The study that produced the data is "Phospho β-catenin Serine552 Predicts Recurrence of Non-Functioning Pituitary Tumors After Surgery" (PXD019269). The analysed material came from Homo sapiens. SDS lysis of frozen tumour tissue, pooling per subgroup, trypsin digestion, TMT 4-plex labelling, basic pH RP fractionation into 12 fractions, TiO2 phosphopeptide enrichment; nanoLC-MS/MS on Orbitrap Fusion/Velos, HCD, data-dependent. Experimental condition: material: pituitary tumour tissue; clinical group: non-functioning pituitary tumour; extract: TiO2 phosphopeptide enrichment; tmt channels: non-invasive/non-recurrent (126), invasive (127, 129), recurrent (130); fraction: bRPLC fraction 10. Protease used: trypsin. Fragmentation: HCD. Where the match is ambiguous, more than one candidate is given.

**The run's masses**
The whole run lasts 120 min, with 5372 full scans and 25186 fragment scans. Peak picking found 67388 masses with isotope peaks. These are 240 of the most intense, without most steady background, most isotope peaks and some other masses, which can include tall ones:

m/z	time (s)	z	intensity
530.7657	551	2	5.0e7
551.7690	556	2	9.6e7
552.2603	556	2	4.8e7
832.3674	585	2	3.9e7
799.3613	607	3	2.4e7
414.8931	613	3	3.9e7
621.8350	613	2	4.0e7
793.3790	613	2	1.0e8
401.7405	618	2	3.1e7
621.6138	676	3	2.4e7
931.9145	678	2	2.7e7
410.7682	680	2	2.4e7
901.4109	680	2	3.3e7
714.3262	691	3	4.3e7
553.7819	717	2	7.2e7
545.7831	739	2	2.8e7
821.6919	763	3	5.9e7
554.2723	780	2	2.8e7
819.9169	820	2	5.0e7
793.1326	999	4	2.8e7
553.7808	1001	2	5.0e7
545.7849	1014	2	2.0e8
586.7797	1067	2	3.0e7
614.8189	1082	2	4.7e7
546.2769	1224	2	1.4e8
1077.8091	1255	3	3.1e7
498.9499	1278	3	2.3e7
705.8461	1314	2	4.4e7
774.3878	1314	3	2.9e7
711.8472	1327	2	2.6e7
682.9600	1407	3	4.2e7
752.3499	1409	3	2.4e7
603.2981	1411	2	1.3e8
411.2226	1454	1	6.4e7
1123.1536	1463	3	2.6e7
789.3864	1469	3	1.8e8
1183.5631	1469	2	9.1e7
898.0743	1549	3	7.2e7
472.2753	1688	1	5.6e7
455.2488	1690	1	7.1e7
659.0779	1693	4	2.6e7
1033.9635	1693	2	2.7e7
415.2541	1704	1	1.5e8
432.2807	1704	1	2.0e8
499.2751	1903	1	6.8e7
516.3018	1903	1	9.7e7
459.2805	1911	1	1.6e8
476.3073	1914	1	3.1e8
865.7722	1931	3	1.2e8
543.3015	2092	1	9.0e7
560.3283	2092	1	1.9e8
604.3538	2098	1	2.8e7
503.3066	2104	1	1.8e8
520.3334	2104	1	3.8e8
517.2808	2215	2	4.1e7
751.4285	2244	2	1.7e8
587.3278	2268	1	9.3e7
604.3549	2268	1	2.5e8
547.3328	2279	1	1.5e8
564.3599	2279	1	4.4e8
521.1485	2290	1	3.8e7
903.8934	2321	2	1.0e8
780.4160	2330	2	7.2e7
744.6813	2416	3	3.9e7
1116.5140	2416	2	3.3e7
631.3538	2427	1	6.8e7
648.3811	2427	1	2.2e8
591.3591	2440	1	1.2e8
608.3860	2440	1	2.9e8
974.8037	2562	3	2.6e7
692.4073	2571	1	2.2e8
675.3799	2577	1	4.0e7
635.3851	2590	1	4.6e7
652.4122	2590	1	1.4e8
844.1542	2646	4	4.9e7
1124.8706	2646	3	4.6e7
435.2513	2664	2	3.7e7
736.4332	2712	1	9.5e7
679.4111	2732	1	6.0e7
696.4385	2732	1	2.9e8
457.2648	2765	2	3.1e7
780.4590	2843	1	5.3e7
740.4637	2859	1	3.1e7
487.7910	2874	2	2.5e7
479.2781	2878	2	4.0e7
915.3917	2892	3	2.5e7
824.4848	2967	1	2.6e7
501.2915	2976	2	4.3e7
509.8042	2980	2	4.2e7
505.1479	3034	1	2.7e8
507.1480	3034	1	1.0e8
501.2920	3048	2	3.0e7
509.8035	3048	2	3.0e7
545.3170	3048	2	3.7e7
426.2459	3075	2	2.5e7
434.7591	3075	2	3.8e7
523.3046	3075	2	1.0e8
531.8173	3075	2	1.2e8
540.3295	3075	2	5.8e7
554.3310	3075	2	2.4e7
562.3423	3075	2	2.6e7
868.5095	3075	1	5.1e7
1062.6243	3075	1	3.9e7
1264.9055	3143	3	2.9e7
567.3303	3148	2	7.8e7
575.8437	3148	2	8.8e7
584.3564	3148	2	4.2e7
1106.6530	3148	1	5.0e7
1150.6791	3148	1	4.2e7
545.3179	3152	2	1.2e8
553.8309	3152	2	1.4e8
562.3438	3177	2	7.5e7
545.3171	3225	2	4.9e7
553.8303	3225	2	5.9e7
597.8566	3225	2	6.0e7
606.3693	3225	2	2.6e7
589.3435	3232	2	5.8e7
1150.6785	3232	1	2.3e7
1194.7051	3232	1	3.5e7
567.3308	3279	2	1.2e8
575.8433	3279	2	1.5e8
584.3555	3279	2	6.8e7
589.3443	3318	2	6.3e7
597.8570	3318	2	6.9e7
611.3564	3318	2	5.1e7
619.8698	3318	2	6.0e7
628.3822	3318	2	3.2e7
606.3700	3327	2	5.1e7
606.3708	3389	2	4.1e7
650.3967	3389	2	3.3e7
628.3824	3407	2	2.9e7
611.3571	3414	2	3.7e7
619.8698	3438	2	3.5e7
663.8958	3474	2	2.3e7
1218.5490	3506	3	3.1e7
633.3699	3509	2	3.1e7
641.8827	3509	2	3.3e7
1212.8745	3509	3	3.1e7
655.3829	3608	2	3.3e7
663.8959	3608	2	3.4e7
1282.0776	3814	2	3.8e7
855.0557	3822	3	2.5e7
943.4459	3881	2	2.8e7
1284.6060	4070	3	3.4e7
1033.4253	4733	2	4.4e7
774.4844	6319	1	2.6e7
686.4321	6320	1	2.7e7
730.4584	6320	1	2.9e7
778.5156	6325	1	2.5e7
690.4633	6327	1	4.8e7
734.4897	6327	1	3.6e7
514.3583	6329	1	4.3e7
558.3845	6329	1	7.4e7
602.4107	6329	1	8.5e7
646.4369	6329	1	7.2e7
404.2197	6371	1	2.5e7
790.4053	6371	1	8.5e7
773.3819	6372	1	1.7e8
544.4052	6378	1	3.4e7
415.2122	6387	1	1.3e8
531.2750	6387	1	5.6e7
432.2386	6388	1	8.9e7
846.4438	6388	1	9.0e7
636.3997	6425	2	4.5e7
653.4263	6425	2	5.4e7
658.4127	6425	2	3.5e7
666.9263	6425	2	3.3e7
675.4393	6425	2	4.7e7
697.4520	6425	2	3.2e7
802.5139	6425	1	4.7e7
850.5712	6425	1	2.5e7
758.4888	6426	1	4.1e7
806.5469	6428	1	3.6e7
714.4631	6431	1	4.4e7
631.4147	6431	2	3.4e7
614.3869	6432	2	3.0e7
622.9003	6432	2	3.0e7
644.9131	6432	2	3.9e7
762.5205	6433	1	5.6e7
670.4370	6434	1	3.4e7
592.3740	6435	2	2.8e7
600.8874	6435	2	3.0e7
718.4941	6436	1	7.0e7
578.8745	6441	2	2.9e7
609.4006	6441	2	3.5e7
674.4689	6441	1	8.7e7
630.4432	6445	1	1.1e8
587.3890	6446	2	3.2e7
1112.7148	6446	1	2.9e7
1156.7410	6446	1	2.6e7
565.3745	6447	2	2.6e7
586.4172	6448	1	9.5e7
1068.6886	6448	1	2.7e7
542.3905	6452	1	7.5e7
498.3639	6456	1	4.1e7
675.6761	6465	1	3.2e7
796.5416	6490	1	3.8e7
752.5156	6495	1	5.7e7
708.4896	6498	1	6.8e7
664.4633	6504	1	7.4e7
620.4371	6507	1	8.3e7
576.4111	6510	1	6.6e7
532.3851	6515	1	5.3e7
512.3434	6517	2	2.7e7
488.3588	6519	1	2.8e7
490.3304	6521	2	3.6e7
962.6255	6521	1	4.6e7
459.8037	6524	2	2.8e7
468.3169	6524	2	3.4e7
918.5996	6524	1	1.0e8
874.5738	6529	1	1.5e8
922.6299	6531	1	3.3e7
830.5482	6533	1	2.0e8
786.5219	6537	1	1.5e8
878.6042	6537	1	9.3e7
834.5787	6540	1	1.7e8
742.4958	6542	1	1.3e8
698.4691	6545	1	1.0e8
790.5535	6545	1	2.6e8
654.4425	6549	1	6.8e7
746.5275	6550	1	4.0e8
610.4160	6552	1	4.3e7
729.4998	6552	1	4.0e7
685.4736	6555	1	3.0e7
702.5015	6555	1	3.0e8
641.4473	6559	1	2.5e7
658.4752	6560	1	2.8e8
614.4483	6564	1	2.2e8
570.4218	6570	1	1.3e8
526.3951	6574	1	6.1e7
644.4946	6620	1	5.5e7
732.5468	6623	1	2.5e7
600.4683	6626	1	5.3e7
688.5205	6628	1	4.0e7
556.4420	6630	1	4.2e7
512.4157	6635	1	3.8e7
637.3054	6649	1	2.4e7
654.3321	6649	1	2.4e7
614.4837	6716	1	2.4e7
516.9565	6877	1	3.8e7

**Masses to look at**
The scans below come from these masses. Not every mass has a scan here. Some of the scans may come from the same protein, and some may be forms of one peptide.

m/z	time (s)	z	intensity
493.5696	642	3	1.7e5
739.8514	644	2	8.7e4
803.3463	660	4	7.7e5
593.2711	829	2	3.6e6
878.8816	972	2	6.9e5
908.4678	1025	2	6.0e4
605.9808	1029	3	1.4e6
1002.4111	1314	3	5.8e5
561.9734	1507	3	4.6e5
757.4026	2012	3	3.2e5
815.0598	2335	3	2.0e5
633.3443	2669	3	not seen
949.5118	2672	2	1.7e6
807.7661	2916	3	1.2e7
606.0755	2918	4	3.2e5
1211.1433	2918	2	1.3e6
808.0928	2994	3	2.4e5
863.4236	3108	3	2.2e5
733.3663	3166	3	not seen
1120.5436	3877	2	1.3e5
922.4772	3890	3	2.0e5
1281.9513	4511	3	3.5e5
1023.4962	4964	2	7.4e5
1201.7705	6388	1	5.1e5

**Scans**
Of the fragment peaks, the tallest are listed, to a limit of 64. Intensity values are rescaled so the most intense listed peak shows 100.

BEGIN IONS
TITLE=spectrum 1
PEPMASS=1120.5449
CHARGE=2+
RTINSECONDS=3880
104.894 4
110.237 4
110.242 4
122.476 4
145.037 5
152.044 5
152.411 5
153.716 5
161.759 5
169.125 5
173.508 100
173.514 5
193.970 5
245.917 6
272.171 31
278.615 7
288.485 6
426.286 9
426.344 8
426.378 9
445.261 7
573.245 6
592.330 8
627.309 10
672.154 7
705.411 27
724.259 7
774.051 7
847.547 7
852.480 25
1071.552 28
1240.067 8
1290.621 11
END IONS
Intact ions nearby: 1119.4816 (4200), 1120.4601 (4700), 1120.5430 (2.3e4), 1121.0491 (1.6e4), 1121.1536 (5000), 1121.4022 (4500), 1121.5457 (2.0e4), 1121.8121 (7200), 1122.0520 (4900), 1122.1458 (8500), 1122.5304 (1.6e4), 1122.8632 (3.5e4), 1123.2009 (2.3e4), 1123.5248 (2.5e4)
ID: (tmt)-GASFLFPPAESLS(ph)PEEPR
Probability: 65%
Competing matches: (tmt)-GASFLFPPAES(ph)LSPEEPR - 20%
Peaks accounted for, taking the likeliest candidate:
| m/z | ion |
|---|---|
| 272.171 | y2 +PR |
| 627.309 | y5 +PEE |
| 445.261 | b3 +(tmt)-GAS |
| 592.330 | b4 +F |
| 705.411 | b5 +L |
| 852.480 | b6 +F |
| 1290.621 | y12-H3PO4 |
| 1071.552 | precursor-H3PO4++ |

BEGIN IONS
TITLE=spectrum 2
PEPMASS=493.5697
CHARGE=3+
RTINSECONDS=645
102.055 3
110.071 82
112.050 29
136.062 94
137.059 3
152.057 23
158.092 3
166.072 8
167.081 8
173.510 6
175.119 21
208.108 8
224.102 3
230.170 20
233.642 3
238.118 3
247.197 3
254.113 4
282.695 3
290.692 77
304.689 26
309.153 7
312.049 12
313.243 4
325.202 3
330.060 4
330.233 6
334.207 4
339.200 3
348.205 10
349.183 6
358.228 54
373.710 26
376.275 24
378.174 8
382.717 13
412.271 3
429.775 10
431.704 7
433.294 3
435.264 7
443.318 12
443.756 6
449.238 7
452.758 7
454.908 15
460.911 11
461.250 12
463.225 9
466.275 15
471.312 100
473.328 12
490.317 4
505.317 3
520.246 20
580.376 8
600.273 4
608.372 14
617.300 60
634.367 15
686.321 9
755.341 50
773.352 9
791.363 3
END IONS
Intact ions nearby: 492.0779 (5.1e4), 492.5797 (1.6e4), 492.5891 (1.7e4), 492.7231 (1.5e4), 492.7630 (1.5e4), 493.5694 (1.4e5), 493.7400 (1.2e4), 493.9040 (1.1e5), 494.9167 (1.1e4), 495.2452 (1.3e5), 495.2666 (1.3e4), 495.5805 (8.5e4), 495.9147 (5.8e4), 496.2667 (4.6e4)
ID: (tmt)-QLHSS(ph)PGNSSR
Probability: 90%
Competing matches: (tmt)-QLHS(ph)SPGNSSR - 10%
Peaks accounted for, taking the likeliest candidate:
| m/z | ion |
|---|---|
| 175.119 | y1 +R |
| 349.183 | y3 +SS |
| 463.225 | y4 +N |
| 520.246 | y5 +G |
| 617.300 | y6 +P |
| 309.153 | y6++ |
| 358.228 | b1 +(tmt)-Q |
| 471.312 | b2 +L |
| 608.372 | b3 +H |
| 304.689 | b3++ |
| 348.205 | b4++ +S |
| 431.704 | b5++ +S(ph) |
| 158.092 | y1-NH3 |
| 600.273 | y6-NH3 |
| 686.321 | y7-H3PO4 |
| 773.352 | y8-H3PO4 |
| 339.200 | b4-H2O++ |
| 382.717 | b5-H3PO4++ |
| 330.233 | a1 |
| 443.318 | a2 |
| 580.376 | a3 |
| 460.911 | precursor-H3PO4+++ |
| 110.071 | imm(H) |
| 230.170 | whole tag |
| 461.250 | precursor-H3PO4+++ iso1 |

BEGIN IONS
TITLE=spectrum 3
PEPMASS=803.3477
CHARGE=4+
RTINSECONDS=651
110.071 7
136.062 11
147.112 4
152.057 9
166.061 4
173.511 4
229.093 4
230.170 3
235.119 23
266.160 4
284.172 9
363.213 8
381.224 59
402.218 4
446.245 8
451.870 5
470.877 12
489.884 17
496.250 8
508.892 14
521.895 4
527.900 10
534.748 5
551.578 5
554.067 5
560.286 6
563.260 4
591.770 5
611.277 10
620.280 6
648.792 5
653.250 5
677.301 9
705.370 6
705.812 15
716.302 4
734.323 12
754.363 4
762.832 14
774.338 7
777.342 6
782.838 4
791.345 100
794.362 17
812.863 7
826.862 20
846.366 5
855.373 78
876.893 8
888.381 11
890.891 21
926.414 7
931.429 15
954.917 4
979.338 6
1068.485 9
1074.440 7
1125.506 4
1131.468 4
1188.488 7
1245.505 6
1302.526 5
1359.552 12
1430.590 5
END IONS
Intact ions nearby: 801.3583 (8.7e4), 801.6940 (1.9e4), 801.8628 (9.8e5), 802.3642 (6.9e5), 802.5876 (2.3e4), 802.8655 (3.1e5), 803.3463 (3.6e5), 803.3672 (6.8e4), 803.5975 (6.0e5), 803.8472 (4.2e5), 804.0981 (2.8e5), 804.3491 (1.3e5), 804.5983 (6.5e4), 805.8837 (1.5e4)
ID: unknown

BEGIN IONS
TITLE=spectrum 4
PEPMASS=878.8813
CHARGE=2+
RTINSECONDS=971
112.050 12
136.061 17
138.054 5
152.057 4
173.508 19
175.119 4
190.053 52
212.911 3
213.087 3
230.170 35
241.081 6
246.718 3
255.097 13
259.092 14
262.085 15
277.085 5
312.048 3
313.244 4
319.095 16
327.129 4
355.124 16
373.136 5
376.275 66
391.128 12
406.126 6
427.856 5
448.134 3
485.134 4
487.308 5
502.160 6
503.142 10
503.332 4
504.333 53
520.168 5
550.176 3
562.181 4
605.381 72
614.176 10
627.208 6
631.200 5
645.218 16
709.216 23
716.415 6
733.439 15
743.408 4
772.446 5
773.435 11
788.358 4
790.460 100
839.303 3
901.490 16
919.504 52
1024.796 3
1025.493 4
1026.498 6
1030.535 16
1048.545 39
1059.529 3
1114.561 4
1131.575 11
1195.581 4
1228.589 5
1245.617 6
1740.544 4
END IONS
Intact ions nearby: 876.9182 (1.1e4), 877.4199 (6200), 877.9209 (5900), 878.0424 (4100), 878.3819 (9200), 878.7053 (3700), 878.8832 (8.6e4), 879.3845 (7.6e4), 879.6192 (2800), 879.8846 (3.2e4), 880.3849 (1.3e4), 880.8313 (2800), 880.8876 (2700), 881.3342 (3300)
ID: (ac)-M(ox)EENM(ox)EEGQTQK(tmt)
Probability: 99%
Peaks accounted for:
| m/z | ion |
|---|---|
| 376.275 | y1 +K(tmt) |
| 504.333 | y2 +Q |
| 605.381 | y3 +T |
| 733.439 | y4 +Q |
| 790.460 | y5 +G |
| 919.504 | y6 +E |
| 1048.545 | y7 +E |
| 1195.581 | y8 +M(ox) |
| 190.053 | b1 +(ac)-M(ox) |
| 319.095 | b2 +E |
| 448.134 | b3 +E |
| 562.181 | b4 +N |
| 709.216 | b5 +M(ox) |
| 487.308 | y2-NH3 |
| 716.415 | y4-NH3 |
| 772.446 | y5-H2O |
| 773.435 | y5-NH3 |
| 901.490 | y6-H2O |
| 1030.535 | y7-H2O |
| 1131.575 | y8-CH4SO |
| 1245.617 | y9-CH4SO |
| 255.097 | b2-CH4SO |
| 645.218 | b5-CH4SO |
| 241.081 | internal EE-H2O |
| 259.092 | internal EE |
| 262.085 | internal NM(ox) |
| 277.085 | internal M(ox)E |
| 355.124 | internal EEN-H2O |
| 373.136 | internal EEN |
| 391.128 | internal ENM(ox) |
| 406.126 | internal M(ox)EE |
| 520.168 | internal EENM(ox) |
| 230.170 | whole tag |

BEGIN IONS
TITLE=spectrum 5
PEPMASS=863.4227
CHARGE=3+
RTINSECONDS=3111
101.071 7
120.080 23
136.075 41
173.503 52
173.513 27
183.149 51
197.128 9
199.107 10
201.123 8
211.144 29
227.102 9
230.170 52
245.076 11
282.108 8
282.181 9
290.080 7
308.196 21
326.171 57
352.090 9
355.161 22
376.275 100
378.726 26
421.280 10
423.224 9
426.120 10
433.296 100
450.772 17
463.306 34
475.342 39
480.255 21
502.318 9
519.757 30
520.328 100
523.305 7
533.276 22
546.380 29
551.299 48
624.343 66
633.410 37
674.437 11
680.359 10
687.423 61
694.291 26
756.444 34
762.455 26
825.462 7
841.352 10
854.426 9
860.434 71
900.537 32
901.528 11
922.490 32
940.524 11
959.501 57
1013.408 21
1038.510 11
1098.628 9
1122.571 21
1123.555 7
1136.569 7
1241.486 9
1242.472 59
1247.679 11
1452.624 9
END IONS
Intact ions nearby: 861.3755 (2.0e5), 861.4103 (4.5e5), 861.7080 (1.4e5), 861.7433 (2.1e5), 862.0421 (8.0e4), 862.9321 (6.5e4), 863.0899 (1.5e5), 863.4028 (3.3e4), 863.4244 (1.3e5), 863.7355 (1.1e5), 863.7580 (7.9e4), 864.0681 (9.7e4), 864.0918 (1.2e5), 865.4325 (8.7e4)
ID: (tmt)-YSAPPDVYLDEAPSS(ph)PDVK(tmt)
Probability: 98%
Peaks accounted for:
| m/z | ion |
|---|---|
| 376.275 | y1 +K(tmt) |
| 475.342 | y2 +V |
| 687.423 | y4 +PD |
| 854.426 | y5 +S(ph) |
| 1038.510 | y7 +PS |
| 519.757 | y7++ |
| 551.299 | b3 +(tmt)-YSA |
| 860.434 | b6 +PPD |
| 959.501 | b7 +V |
| 1122.571 | b8 +Y |
| 756.444 | y5-H3PO4 |
| 378.726 | y5-H3PO4++ |
| 940.524 | y7-H3PO4 |
| 523.305 | a3 |
| 352.090 | internal PSS(ph) |
| 136.075 | imm(Y) |
| 230.170 | whole tag |

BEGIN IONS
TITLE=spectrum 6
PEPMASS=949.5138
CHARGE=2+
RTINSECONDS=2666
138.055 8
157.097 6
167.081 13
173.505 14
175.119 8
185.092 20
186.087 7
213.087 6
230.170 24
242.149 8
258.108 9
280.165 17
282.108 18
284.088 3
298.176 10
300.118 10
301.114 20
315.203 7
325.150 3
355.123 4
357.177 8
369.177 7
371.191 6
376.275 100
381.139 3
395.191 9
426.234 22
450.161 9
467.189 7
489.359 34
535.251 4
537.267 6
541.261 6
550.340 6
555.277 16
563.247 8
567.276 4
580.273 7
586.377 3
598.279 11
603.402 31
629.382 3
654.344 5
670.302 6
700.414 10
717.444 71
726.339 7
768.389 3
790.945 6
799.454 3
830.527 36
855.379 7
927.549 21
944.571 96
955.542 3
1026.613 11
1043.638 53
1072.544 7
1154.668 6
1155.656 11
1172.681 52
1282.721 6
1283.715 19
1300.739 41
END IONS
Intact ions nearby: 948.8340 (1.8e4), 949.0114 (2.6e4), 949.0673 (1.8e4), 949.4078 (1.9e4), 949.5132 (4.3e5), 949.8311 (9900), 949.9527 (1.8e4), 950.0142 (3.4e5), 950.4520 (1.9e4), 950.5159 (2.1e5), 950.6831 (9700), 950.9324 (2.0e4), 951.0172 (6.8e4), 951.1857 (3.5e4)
ID: ANDPSLQEVNLNNIK(tmt)
Probability: 99%
Peaks accounted for:
| m/z | ion |
|---|---|
| 376.275 | y1 +K(tmt) |
| 489.359 | y2 +I |
| 603.402 | y3 +N |
| 717.444 | y4 +N |
| 830.527 | y5 +L |
| 944.571 | y6 +N |
| 1043.638 | y7 +V |
| 1172.681 | y8 +E |
| 1300.739 | y9 +Q |
| 799.454 | y12++ +PSL |
| 186.087 | b2 +AN |
| 301.114 | b3 +D |
| 598.279 | b6 +PSL |
| 726.339 | b7 +Q |
| 855.379 | b8 +E |
| 586.377 | y3-NH3 |
| 700.414 | y4-NH3 |
| 927.549 | y6-NH3 |
| 1026.613 | y7-NH3 |
| 1154.668 | y8-H2O |
| 1155.656 | y8-NH3 |
| 1282.721 | y9-H2O |
| 1283.715 | y9-NH3 |
| 790.945 | y12-NH3++ |
| 284.088 | b3-NH3 |
| 381.139 | b4-NH3 |
| 467.189 | b5-H2O |
| 580.273 | b6-H2O |
| 157.097 | internal PS-CO |
| 167.081 | internal PS-H2O |
| 185.092 | internal PS |
| 213.087 | internal DP |
| 242.149 | internal LQ |
| 258.108 | internal QE |
| 280.165 | internal PSL-H2O |
| 282.108 | internal DPS-H2O |
| 298.176 | internal PSL |
| 300.118 | internal DPS |
| 357.177 | internal QEV |
| 371.191 | internal LQE |
| 426.234 | internal PSLQ |
| 555.277 | internal PSLQE |
| 654.344 | internal PSLQEV |
| 230.170 | whole tag |

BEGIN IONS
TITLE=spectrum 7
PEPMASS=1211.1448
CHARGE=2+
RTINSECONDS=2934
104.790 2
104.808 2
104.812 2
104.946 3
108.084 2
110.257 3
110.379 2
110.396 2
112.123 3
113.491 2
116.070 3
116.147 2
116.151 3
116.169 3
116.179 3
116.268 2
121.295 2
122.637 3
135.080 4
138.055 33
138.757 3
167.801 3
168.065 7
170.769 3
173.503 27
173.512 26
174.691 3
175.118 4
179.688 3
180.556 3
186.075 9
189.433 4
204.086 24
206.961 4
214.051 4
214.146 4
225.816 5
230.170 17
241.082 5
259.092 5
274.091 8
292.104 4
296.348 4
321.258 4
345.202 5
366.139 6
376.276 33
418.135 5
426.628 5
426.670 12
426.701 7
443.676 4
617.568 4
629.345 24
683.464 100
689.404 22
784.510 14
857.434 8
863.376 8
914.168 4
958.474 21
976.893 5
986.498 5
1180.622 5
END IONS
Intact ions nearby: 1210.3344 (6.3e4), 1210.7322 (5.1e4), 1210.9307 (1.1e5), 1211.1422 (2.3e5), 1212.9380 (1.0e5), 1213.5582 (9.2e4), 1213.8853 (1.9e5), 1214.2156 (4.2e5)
ID: (tmt)-GNIDNNTPYANSFTPPIK(tmt)
Probability: 75%
Peaks accounted for:
| m/z | ion |
|---|---|
| 376.276 | y1 +K(tmt) |
| 683.464 | y4 +PPI |
| 784.510 | y5 +T |
| 629.345 | b4 |
| 857.434 | b6 +NN |
| 958.474 | b7 +T |
| 230.170 | whole tag |

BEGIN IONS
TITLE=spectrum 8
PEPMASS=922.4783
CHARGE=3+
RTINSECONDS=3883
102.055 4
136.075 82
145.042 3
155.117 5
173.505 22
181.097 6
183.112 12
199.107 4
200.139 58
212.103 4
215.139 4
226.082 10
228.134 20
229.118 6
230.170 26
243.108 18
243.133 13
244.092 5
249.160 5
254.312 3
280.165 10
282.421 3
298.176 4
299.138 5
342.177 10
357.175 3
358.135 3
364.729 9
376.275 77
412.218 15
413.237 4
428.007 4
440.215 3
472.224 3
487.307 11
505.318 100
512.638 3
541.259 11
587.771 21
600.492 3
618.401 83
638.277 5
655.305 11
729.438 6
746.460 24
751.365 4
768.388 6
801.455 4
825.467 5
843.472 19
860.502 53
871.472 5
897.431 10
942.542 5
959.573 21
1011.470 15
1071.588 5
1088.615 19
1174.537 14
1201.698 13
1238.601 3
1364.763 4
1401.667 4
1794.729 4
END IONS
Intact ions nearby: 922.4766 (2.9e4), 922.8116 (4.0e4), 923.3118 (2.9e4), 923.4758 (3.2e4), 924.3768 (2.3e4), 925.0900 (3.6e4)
ID: NIPTVNENLENYYLEVNQLEK(tmt)
Probability: 98%
Peaks accounted for:
| m/z | ion |
|---|---|
| 376.275 | y1 +K(tmt) |
| 505.318 | y2 +E |
| 618.401 | y3 +L |
| 746.460 | y4 +Q |
| 860.502 | y5 +N |
| 959.573 | y6 +V |
| 1088.615 | y7 +E |
| 1201.698 | y8 +L |
| 1364.763 | y9 +Y |
| 228.134 | b2 +NI |
| 768.388 | b7 |
| 1238.601 | b11 |
| 1401.667 | b12 +Y |
| 487.307 | y2-H2O |
| 729.438 | y4-NH3 |
| 364.729 | y4-H2O++ |
| 843.472 | y5-NH3 |
| 942.542 | y6-NH3 |
| 1071.588 | y7-NH3 |
| 751.365 | b7-NH3 |
| 200.139 | a2 |
| 181.097 | internal PT-H2O |
| 199.107 | internal PT |
| 215.139 | internal LE-CO |
| 226.082 | internal NE-H2O |
| 229.118 | internal EV |
| 243.108 | internal NQ |
| 243.133 | internal LE |
| 244.092 | internal NE |
| 280.165 | internal PTV-H2O |
| 298.176 | internal PTV |
| 342.177 | internal VNQ |
| 357.175 | internal ENL |
| 358.135 | internal NEN |
| 412.218 | internal PTVN |
| 440.215 | internal YYL |
| 541.259 | internal PTVNE |
| 655.305 | internal PTVNEN |
| 102.055 | imm(E) |
| 136.075 | imm(Y) |
| 230.170 | whole tag |

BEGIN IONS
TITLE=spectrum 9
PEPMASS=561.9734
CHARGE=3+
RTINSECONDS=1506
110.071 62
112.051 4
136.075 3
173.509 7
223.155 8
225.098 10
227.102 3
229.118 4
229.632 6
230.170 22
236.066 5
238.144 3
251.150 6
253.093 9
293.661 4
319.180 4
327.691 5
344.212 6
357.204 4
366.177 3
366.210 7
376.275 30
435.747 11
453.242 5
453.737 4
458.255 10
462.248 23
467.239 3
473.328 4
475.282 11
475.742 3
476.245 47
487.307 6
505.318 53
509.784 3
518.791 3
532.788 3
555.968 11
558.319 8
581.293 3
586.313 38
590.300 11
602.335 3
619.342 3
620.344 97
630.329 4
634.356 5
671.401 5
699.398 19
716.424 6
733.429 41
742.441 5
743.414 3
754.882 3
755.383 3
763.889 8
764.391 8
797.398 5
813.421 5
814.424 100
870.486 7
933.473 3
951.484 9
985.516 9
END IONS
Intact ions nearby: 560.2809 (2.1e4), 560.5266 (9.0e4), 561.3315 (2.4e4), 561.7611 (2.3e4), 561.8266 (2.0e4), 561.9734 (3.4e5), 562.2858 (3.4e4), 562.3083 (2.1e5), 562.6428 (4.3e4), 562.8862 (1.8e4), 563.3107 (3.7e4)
ID: (tmt)-NNQIDHIDEK(tmt)
Probability: 99%
Peaks accounted for:
| m/z | ion |
|---|---|
| 376.275 | y1 +K(tmt) |
| 505.318 | y2 +E |
| 620.344 | y3 +D |
| 733.429 | y4 +I |
| 870.486 | y5 +H |
| 435.747 | y5++ |
| 985.516 | y6 +D |
| 344.212 | b1 +(tmt)-N |
| 458.255 | b2 +N |
| 586.313 | b3 +Q |
| 699.398 | b4 +I |
| 814.424 | b5 +D |
| 951.484 | b6 +H |
| 476.245 | b6++ |
| 532.788 | b7++ +I |
| 590.300 | b8++ +D |
| 487.307 | y2-H2O |
| 602.335 | y3-H2O |
| 797.398 | b5-NH3 |
| 933.473 | b6-H2O |
| 467.239 | b6-H2O++ |
| 581.293 | b8-H2O++ |
| 558.319 | a3 |
| 671.401 | a4 |
| 555.968 | precursor-H2O+++ |
| 223.155 | internal HI-CO |
| 225.098 | internal DH-CO |
| 229.118 | internal ID |
| 251.150 | internal HI |
| 253.093 | internal DH |
| 366.177 | internal IDH |
| 110.071 | imm(H) |
| 230.170 | whole tag |

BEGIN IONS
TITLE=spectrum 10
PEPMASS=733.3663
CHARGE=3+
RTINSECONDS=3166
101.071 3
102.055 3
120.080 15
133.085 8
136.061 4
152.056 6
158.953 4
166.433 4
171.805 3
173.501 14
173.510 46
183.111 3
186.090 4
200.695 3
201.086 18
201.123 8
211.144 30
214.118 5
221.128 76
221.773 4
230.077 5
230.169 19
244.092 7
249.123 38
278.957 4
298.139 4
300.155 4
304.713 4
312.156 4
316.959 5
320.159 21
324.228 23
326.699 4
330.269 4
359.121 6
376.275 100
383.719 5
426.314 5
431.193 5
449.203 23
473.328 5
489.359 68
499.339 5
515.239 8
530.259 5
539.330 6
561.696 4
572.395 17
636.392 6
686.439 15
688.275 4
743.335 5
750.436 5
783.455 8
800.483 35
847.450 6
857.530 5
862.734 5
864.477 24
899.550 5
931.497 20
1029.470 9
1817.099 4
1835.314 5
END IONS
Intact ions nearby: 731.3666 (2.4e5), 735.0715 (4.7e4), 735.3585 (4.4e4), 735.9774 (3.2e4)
ID: TFAEVTDLDNEVNNM(ox)LK(tmt)
Probability: 99%
Peaks accounted for:
| m/z | ion |
|---|---|
| 376.275 | y1 +K(tmt) |
| 489.359 | y2 +L |
| 636.392 | y3 +M(ox) |
| 750.436 | y4 +N |
| 864.477 | y5 +N |
| 249.123 | b2 +TF |
| 320.159 | b3 +A |
| 449.203 | b4 +E |
| 572.395 | y3-CH4SO |
| 686.439 | y4-CH4SO |
| 800.483 | y5-CH4SO |
| 847.450 | y5-NH3 |
| 899.550 | y6-CH4SO |
| 431.193 | b4-H2O |
| 530.259 | b5-H2O |
| 221.128 | a2 |
| 183.111 | internal VT-H2O |
| 201.086 | internal AE |
| 201.123 | internal VT |
| 214.118 | internal VN |
| 230.077 | internal DN |
| 244.092 | internal NE |
| 300.155 | internal AEV |
| 359.121 | internal DNE |
| 102.055 | imm(E) |
| 120.080 | imm(F) |
| 230.169 | whole tag |

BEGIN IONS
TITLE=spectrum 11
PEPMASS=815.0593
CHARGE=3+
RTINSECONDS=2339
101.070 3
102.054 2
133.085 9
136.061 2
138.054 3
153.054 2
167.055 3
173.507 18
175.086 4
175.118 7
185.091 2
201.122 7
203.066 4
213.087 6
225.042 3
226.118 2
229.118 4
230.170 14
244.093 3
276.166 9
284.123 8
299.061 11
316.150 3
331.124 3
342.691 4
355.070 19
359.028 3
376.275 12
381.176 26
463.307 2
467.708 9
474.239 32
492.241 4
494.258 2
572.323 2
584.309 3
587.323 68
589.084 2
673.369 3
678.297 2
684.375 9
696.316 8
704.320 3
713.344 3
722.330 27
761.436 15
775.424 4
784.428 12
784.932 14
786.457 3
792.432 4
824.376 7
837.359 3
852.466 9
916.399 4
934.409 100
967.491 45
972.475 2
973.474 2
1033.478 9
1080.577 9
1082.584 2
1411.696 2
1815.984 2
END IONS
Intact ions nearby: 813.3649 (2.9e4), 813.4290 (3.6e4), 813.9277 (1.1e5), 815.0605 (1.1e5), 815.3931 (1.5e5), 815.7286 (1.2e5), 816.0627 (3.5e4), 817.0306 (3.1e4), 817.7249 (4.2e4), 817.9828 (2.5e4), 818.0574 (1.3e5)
ID: (tmt)-EDIPPADLSDQVPDTESETR
Probability: 99%
Peaks accounted for:
| m/z | ion |
|---|---|
| 175.118 | y1 +R |
| 276.166 | y2 +T |
| 492.241 | y4 +SE |
| 722.330 | y6 +TE |
| 837.359 | y7 +D |
| 934.409 | y8 +P |
| 467.708 | y8++ |
| 1033.478 | y9 +V |
| 474.239 | b2 +(tmt)-ED |
| 587.323 | b3 +I |
| 684.375 | b4 +P |
| 852.466 | b6 +PA |
| 967.491 | b7 +D |
| 1080.577 | b8 +L |
| 704.320 | y6-H2O |
| 916.399 | y8-H2O |
| 185.091 | internal PD-CO |
| 201.122 | internal LS |
| 203.066 | internal SD |
| 213.087 | internal PD |
| 229.118 | internal DI |
| 244.093 | internal DQ |
| 284.123 | internal PAD |
| 316.150 | internal DLS |
| 331.124 | internal SDQ |
| 381.176 | internal PPAD |
| 494.258 | internal PPADL |
| 101.070 | imm(Q) |
| 102.054 | imm(E) |
| 230.170 | whole tag |

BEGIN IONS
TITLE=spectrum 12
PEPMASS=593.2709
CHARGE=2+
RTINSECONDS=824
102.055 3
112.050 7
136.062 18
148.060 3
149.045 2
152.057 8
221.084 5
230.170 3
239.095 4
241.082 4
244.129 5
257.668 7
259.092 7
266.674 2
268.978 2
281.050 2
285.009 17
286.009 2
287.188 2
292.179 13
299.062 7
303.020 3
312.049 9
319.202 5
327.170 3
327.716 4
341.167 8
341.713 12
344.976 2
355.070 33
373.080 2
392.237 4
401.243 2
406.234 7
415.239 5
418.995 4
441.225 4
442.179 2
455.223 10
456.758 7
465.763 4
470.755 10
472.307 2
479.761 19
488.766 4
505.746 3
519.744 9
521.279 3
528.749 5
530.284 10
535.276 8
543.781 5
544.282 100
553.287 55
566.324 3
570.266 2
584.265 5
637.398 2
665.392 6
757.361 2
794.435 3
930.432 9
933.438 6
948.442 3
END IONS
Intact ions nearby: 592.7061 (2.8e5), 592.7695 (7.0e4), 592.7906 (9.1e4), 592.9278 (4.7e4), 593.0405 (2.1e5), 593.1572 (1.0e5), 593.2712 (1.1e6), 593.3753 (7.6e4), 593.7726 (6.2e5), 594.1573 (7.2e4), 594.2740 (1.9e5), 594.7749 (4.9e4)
ID: (tmt)-GARS(ph)VEEE
Probability: 99%
Peaks accounted for:
| m/z | ion |
|---|---|
| 148.060 | y1 +E |
| 287.188 | b1 +(tmt)-G |
| 341.167 | b4++ +ARS(ph) |
| 455.223 | b6++ +VE |
| 519.744 | b7++ +E |
| 259.092 | y2-H2O |
| 292.179 | b4-H3PO4++ |
| 341.713 | b5-H3PO4++ |
| 406.234 | b6-H3PO4++ |
| 470.755 | b7-H3PO4++ |
| 544.282 | precursor-H3PO4++ |
| 584.265 | precursor-H2O++ |
| 102.055 | imm(E) |
| 230.170 | whole tag |

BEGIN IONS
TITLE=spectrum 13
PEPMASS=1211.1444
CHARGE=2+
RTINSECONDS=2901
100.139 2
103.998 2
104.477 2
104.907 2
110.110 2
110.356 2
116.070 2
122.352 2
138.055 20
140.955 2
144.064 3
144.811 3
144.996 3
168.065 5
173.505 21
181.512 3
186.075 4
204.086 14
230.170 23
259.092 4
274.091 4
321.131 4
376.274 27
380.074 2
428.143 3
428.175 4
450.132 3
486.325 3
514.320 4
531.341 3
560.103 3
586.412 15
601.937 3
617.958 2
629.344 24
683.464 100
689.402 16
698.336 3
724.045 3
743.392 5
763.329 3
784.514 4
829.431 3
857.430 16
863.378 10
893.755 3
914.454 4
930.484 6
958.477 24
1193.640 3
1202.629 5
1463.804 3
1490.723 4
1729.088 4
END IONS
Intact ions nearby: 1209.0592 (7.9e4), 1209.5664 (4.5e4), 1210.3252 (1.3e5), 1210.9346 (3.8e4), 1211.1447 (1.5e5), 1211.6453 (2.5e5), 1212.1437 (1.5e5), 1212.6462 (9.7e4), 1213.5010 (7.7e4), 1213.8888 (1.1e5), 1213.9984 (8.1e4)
ID: (tmt)-GNIDNNTPYANSFTPPIK(tmt)
Probability: 99%
Peaks accounted for:
| m/z | ion |
|---|---|
| 376.274 | y1 +K(tmt) |
| 586.412 | y3 +PI |
| 683.464 | y4 +P |
| 784.514 | y5 +T |
| 1463.804 | y11 |
| 514.320 | b3 +(tmt)-GNI |
| 629.344 | b4 +D |
| 743.392 | b5 +N |
| 857.430 | b6 +N |
| 958.477 | b7 +T |
| 486.325 | a3 |
| 829.431 | a6 |
| 930.484 | a7 |
| 1202.629 | precursor-NH3++ |
| 230.170 | whole tag |

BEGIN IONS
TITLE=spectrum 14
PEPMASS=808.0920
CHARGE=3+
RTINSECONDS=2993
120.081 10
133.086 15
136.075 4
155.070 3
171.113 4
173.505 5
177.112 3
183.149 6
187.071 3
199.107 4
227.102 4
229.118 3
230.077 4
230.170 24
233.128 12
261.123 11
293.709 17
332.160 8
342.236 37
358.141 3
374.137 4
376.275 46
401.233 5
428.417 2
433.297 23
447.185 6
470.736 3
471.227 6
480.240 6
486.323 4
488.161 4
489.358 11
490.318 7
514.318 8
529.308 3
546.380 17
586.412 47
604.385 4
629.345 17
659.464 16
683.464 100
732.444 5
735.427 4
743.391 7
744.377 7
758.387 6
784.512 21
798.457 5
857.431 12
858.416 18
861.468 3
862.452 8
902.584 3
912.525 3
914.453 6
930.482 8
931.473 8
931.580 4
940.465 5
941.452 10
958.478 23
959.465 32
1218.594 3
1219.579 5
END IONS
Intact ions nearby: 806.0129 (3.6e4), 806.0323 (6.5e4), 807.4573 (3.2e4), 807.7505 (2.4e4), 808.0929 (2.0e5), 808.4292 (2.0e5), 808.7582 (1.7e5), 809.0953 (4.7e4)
ID: (tmt)-GNIDNN(deam)TPYANSFTPPIK(tmt)
Probability: 45%
Competing matches: (tmt)-GNIDN(deam)NTPYANSFTPPIK(tmt) - 25%; (tmt)-GNIDNNTPYAN(deam)SFTPPIK(tmt) - 25%
Peaks accounted for, taking the likeliest candidate:
| m/z | ion |
|---|---|
| 376.275 | y1 +K(tmt) |
| 489.358 | y2 +I |
| 586.412 | y3 +P |
| 293.709 | y3++ |
| 683.464 | y4 +P |
| 342.236 | y4++ |
| 784.512 | y5 +T |
| 931.580 | y6 +F |
| 401.233 | b2 +(tmt)-GN |
| 514.318 | b3 +I |
| 629.345 | b4 +D |
| 743.391 | b5 +N |
| 858.416 | b6 +N(deam) |
| 959.465 | b7 +T |
| 1219.579 | b9 +PY |
| 941.452 | b7-H2O |
| 486.323 | a3 |
| 931.473 | a7 |
| 171.113 | internal TP-CO |
| 199.107 | internal TP |
| 229.118 | internal ID |
| 230.077 | internal DN |
| 233.128 | internal PY-CO |
| 261.123 | internal PY |
| 332.160 | internal PYA |
| 120.081 | imm(F) |
| 136.075 | imm(Y) |
| 230.170 | whole tag |

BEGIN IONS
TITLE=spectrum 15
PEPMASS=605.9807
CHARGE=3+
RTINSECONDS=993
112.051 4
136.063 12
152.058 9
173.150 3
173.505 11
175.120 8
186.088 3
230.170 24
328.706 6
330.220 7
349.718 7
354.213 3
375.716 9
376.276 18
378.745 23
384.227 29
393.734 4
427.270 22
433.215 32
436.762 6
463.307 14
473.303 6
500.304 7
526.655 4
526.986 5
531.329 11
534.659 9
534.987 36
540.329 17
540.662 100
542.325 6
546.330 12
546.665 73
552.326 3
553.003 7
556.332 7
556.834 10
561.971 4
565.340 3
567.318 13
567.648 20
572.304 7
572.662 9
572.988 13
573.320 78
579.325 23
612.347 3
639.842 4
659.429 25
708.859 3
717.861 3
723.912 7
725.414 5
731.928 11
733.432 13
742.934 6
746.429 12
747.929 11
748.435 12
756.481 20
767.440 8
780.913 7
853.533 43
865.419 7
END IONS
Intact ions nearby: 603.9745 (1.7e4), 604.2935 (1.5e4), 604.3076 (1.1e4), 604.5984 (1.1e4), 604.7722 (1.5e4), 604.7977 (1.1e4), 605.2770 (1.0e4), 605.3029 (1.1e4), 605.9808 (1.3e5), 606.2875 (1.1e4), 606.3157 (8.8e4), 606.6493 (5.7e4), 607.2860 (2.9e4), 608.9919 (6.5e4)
ID: (tmt)-SRS(ph)RS(ph)PPPVSK(tmt)
Probability: 70%
Competing matches: (tmt)-S(ph)RSRS(ph)PPPVSK(tmt) - 30%
Peaks accounted for, taking the likeliest candidate:
| m/z | ion |
|---|---|
| 376.276 | y1 +K(tmt) |
| 463.307 | y2 +S |
| 659.429 | y4 +PV |
| 330.220 | y4++ |
| 756.481 | y5 +P |
| 378.745 | y5++ |
| 853.533 | y6 +P |
| 427.270 | y6++ |
| 473.303 | b2 +(tmt)-SR |
| 542.325 | b3-H3PO4 |
| 349.718 | b4-H3PO4++ |
| 865.419 | b5-H3PO4 |
| 433.215 | b5-H3PO4++ |
| 573.320 | precursor-H3PO4+++ |
| 230.170 | whole tag |

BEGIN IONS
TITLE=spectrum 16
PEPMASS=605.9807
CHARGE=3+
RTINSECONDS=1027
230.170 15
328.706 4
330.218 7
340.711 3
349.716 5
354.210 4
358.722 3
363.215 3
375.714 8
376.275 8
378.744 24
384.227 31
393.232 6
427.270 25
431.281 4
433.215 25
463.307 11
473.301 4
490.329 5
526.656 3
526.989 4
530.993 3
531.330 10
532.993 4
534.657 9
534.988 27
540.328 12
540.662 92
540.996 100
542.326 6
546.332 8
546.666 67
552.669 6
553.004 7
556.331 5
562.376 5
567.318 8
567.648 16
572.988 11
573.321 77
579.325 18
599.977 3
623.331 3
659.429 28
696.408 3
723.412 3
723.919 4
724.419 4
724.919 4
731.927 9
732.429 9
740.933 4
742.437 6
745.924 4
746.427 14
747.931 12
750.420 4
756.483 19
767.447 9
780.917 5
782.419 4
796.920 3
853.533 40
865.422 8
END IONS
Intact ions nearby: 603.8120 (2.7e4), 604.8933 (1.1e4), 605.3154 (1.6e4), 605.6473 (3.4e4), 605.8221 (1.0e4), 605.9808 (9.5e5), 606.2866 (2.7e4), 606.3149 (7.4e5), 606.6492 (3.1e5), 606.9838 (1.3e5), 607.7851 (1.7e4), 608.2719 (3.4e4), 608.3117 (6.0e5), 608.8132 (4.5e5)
ID: (tmt)-SRS(ph)RS(ph)PPPVSK(tmt)
Probability: 85%
Competing matches: (tmt)-S(ph)RSRS(ph)PPPVSK(tmt) - 10%
Peaks accounted for, taking the likeliest candidate:
| m/z | ion |
|---|---|
| 376.275 | y1 +K(tmt) |
| 463.307 | y2 +S |
| 562.376 | y3 +V |
| 659.429 | y4 +P |
| 330.218 | y4++ |
| 756.483 | y5 +P |
| 378.744 | y5++ |
| 853.533 | y6 +P |
| 427.270 | y6++ |
| 473.301 | b2 +(tmt)-SR |
| 623.331 | y9-H3PO4++ |
| 542.326 | b3-H3PO4 |
| 349.716 | b4-H3PO4++ |
| 865.422 | b5-H3PO4 |
| 433.215 | b5-H3PO4++ |
| 573.321 | precursor-H3PO4+++ |
| 599.977 | precursor-H2O+++ |
| 230.170 | whole tag |

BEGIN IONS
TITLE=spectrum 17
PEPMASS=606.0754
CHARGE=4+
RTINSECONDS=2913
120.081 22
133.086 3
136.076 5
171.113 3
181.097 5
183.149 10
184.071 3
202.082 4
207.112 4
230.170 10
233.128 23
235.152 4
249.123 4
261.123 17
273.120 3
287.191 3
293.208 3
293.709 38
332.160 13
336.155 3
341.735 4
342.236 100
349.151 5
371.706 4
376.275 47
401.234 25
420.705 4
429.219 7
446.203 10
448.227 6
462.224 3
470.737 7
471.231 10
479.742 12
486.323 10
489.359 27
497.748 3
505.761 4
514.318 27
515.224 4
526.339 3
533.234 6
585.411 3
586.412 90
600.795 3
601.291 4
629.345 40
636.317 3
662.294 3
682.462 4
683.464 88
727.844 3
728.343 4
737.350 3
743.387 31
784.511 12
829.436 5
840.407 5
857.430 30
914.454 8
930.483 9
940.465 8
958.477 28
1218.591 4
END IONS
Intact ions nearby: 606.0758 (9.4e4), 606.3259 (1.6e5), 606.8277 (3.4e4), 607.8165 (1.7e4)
Same neutral mass as scan 13, at another charge and at about the same time. The peaks in common include that scan's b4, b5, b6, b7, y1, y3, y4 and y5.
ID: (tmt)-GNIDNNTPYANSFTPPIK(tmt)
Probability: 99%
Peaks accounted for:
| m/z | ion |
|---|---|
| 376.275 | y1 +K(tmt) |
| 489.359 | y2 +I |
| 586.412 | y3 +P |
| 293.709 | y3++ |
| 683.464 | y4 +P |
| 342.236 | y4++ |
| 784.511 | y5 +T |
| 287.191 | b1 +(tmt)-G |
| 401.234 | b2 +N |
| 514.318 | b3 +I |
| 629.345 | b4 +D |
| 743.387 | b5 +N |
| 857.430 | b6 +N |
| 958.477 | b7 +T |
| 1218.591 | b9 +PY |
| 840.407 | b6-NH3 |
| 940.465 | b7-H2O |
| 486.323 | a3 |
| 829.436 | a6 |
| 930.483 | a7 |
| 184.071 | internal NS-H2O |
| 202.082 | internal NS |
| 233.128 | internal PY-CO |
| 249.123 | internal FT |
| 261.123 | internal PY |
| 273.120 | internal ANS |
| 332.160 | internal PYA |
| 336.155 | internal SFT |
| 349.151 | internal YAN |
| 446.203 | internal PYAN |
| 533.234 | internal PYANS |
| 120.081 | imm(F) |
| 136.076 | imm(Y) |
| 230.170 | whole tag |

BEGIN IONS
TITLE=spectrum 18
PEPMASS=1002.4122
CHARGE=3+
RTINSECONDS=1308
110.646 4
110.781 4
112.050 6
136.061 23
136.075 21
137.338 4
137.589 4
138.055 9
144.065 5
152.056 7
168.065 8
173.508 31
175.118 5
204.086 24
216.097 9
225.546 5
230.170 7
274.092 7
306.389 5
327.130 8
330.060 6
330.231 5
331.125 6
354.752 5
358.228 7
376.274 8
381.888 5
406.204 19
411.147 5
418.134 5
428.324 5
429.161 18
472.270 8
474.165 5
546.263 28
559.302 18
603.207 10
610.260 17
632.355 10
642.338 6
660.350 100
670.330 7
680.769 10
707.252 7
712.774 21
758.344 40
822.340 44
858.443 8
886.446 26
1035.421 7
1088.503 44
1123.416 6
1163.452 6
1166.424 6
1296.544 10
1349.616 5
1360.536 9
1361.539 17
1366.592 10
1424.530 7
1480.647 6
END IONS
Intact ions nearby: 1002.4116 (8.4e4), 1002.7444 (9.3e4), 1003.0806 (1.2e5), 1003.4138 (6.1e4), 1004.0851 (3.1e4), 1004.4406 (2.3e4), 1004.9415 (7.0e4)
ID: (tmt)-QNSTPESDYDNTPNDM(ox)EPDGM(ox)GSSR
Probability: 99%
Peaks accounted for:
| m/z | ion |
|---|---|
| 175.118 | y1 +R |
| 406.204 | y4 +GSS |
| 610.260 | y6 +GM(ox) |
| 822.340 | y8 +PD |
| 1424.530 | y13 |
| 712.774 | y13++ |
| 358.228 | b1 +(tmt)-Q |
| 472.270 | b2 +N |
| 559.302 | b3 +S |
| 660.350 | b4 +T |
| 886.446 | b6 +PE |
| 1088.503 | b8 +SD |
| 1366.592 | b10 +YD |
| 1480.647 | b11 +N |
| 546.263 | y6-CH4SO |
| 758.344 | y8-CH4SO |
| 1360.536 | y13-CH4SO |
| 680.769 | y13-CH4SO++ |
| 642.338 | b4-H2O |
| 330.231 | a1 |
| 632.355 | a4 |
| 216.097 | internal NT |
| 327.130 | internal PND |
| 331.125 | internal DNT |
| 429.161 | internal PESD |
| 474.165 | internal PNDM(ox) |
| 603.207 | internal PNDM(ox)E |
| 707.252 | internal PESDYD |
| 136.075 | imm(Y) |
| 230.170 | whole tag |

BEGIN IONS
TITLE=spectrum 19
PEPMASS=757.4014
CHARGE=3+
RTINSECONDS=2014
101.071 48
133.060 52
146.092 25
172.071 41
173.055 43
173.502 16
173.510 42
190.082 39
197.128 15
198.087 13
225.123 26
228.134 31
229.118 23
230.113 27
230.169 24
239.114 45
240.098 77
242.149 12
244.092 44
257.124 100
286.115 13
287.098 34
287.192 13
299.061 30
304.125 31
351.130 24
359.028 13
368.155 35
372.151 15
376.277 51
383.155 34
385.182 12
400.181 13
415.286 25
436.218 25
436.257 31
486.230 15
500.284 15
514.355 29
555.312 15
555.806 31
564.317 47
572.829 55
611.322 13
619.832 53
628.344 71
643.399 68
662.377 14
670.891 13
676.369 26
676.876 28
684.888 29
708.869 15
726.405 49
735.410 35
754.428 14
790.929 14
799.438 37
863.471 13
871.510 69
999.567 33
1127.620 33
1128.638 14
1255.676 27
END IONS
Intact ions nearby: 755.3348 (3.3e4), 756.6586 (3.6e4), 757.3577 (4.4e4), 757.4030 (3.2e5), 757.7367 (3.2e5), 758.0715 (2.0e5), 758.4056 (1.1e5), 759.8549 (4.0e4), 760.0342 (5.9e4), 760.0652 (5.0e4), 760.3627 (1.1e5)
ID: GK(tmt)VEIDQQQLTQQQLNGN
Probability: 99%
Peaks accounted for:
| m/z | ion |
|---|---|
| 133.060 | y1 +N |
| 190.082 | y2 +G |
| 304.125 | y3 +N |
| 415.286 | b2 +GK(tmt) |
| 514.355 | b3 +V |
| 643.399 | b4 +E |
| 871.510 | b6 +ID |
| 436.257 | b6++ |
| 999.567 | b7 +Q |
| 500.284 | b7++ |
| 1127.620 | b8 +Q |
| 564.317 | b8++ |
| 1255.676 | b9 +Q |
| 628.344 | b9++ |
| 684.888 | b10++ +L |
| 735.410 | b11++ +T |
| 799.438 | b12++ +Q |
| 863.471 | b13++ +Q |
| 172.071 | y2-H2O |
| 173.055 | y2-NH3 |
| 286.115 | y3-H2O |
| 287.098 | y3-NH3 |
| 400.181 | y4-NH3 |
| 555.312 | b8-H2O++ |
| 555.806 | b8-NH3++ |
| 619.832 | b9-NH3++ |
| 676.369 | b10-NH3++ |
| 726.405 | b11-H2O++ |
| 790.929 | b12-NH3++ |
| 228.134 | internal LN |
| 229.118 | internal VE |
| 230.113 | internal TQ |
| 242.149 | internal QL |
| 244.092 | internal DQ |
| 257.124 | internal QQ |
| 372.151 | internal DQQ |
| 385.182 | internal QQQ |
| 486.230 | internal TQQQ |
| 101.071 | imm(Q) |
| 230.169 | whole tag |
| 676.876 | b10-NH3++ iso1 |

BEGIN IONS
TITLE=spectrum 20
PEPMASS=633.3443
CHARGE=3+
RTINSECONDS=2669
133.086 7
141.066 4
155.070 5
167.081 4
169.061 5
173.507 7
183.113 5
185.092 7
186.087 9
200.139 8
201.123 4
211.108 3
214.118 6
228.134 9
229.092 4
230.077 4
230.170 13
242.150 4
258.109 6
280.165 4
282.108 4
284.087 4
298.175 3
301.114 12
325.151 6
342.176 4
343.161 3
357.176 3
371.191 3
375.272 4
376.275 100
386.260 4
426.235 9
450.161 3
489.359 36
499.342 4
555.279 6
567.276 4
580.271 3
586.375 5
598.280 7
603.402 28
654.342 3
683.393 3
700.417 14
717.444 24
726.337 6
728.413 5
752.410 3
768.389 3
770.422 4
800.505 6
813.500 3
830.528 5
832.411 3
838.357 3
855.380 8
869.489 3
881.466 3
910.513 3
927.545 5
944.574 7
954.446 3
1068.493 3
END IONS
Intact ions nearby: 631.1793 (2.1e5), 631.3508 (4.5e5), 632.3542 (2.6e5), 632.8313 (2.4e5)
Same neutral mass as scan 6, at another charge and at about the same time. The peaks in common include that scan's b7, b8, y1, y2, y3, y4, y5 and y6.
ID: ANDPSLQEVNLNNIK(tmt)
Probability: 99%
Peaks accounted for:
| m/z | ion |
|---|---|
| 376.275 | y1 +K(tmt) |
| 489.359 | y2 +I |
| 603.402 | y3 +N |
| 717.444 | y4 +N |
| 830.528 | y5 +L |
| 944.574 | y6 +N |
| 186.087 | b2 +AN |
| 301.114 | b3 +D |
| 598.280 | b6 +PSL |
| 726.337 | b7 +Q |
| 855.380 | b8 +E |
| 954.446 | b9 +V |
| 1068.493 | b10 +N |
| 586.375 | y3-NH3 |
| 700.417 | y4-NH3 |
| 813.500 | y5-NH3 |
| 927.545 | y6-NH3 |
| 169.061 | b2-NH3 |
| 284.087 | b3-NH3 |
| 580.271 | b6-H2O |
| 838.357 | b8-NH3 |
| 167.081 | internal PS-H2O |
| 183.113 | internal SL-H2O |
| 185.092 | internal PS |
| 200.139 | internal NL-CO |
| 201.123 | internal SL |
| 214.118 | internal VN |
| 228.134 | internal NL |
| 229.092 | internal NN |
| 230.077 | internal ND |
| 242.150 | internal LQ |
| 258.109 | internal QE |
| 280.165 | internal PSL-H2O |
| 298.175 | internal PSL |
| 325.151 | internal EVN-H2O |
| 342.176 | internal NLN |
| 343.161 | internal EVN |
| 357.176 | internal QEV |
| 371.191 | internal LQE |
| 426.235 | internal PSLQ |
| 555.279 | internal PSLQE |
| 654.342 | internal PSLQEV |
| 230.170 | whole tag |

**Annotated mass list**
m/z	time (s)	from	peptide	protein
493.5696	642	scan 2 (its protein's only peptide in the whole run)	(tmt)-QLHSS(ph)PGNSSR (site uncertain)	CRYBG1 (rests on one peptide)
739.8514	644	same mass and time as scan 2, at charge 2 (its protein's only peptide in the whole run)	(tmt)-QLHSS(ph)PGNSSR (site uncertain)	CRYBG1 (rests on one peptide)
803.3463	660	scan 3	unknown	-
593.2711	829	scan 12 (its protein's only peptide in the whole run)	(tmt)-GARS(ph)VEEE	TMEM109 (rests on one peptide)
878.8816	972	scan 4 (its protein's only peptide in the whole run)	(ac)-M(ox)EENM(ox)EEGQTQK(tmt)	GPM6A (rests on one peptide)
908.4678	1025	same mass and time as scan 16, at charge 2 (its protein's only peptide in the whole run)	(tmt)-SRS(ph)RS(ph)PPPVSK(tmt) (site uncertain)	SRSF2 (rests on one peptide)
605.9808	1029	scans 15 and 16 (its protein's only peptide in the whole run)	(tmt)-SRS(ph)RS(ph)PPPVSK(tmt) (site uncertain)	SRSF2 (rests on one peptide)
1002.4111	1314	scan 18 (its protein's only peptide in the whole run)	(tmt)-QNSTPESDYDNTPNDM(ox)EPDGM(ox)GSSR	GIT2 (rests on one peptide)
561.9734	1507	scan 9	(tmt)-NNQIDHIDEK(tmt)	LUM
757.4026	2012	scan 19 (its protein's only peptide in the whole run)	GK(tmt)VEIDQQQLTQQQLNGN	PHF6 (rests on one peptide)
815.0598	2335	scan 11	(tmt)-EDIPPADLSDQVPDTESETR	C3
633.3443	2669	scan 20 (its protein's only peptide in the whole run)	ANDPSLQEVNLNNIK(tmt)	TMOD2 (rests on one peptide)
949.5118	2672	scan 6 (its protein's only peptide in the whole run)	ANDPSLQEVNLNNIK(tmt)	TMOD2 (rests on one peptide)
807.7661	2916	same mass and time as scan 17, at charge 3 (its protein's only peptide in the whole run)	(tmt)-GNIDNNTPYANSFTPPIK(tmt)	EDIL3 (rests on one peptide)
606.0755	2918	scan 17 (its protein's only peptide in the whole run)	(tmt)-GNIDNNTPYANSFTPPIK(tmt)	EDIL3 (rests on one peptide)
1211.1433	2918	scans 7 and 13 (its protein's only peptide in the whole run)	(tmt)-GNIDNNTPYANSFTPPIK(tmt)	EDIL3 (rests on one peptide)
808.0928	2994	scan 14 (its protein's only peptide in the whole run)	(tmt)-GNIDNN(deam)TPYANSFTPPIK(tmt) (site uncertain)	EDIL3 (rests on one peptide)
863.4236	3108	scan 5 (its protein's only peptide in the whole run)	(tmt)-YSAPPDVYLDEAPSS(ph)PDVK(tmt)	WNK2 (rests on one peptide)
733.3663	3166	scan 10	TFAEVTDLDNEVNNM(ox)LK(tmt)	LAMC1
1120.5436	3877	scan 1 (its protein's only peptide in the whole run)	(tmt)-GASFLFPPAESLS(ph)PEEPR (site uncertain)	ITPKB (rests on one peptide)
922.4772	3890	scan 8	NIPTVNENLENYYLEVNQLEK(tmt)	LUM
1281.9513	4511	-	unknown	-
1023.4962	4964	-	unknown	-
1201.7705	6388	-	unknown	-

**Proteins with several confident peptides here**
- Scans 8 and 9: 2 peptides of Lumican (LUM, P51884). These scans cover residues 75-84 and 268-288 of its 338 residues.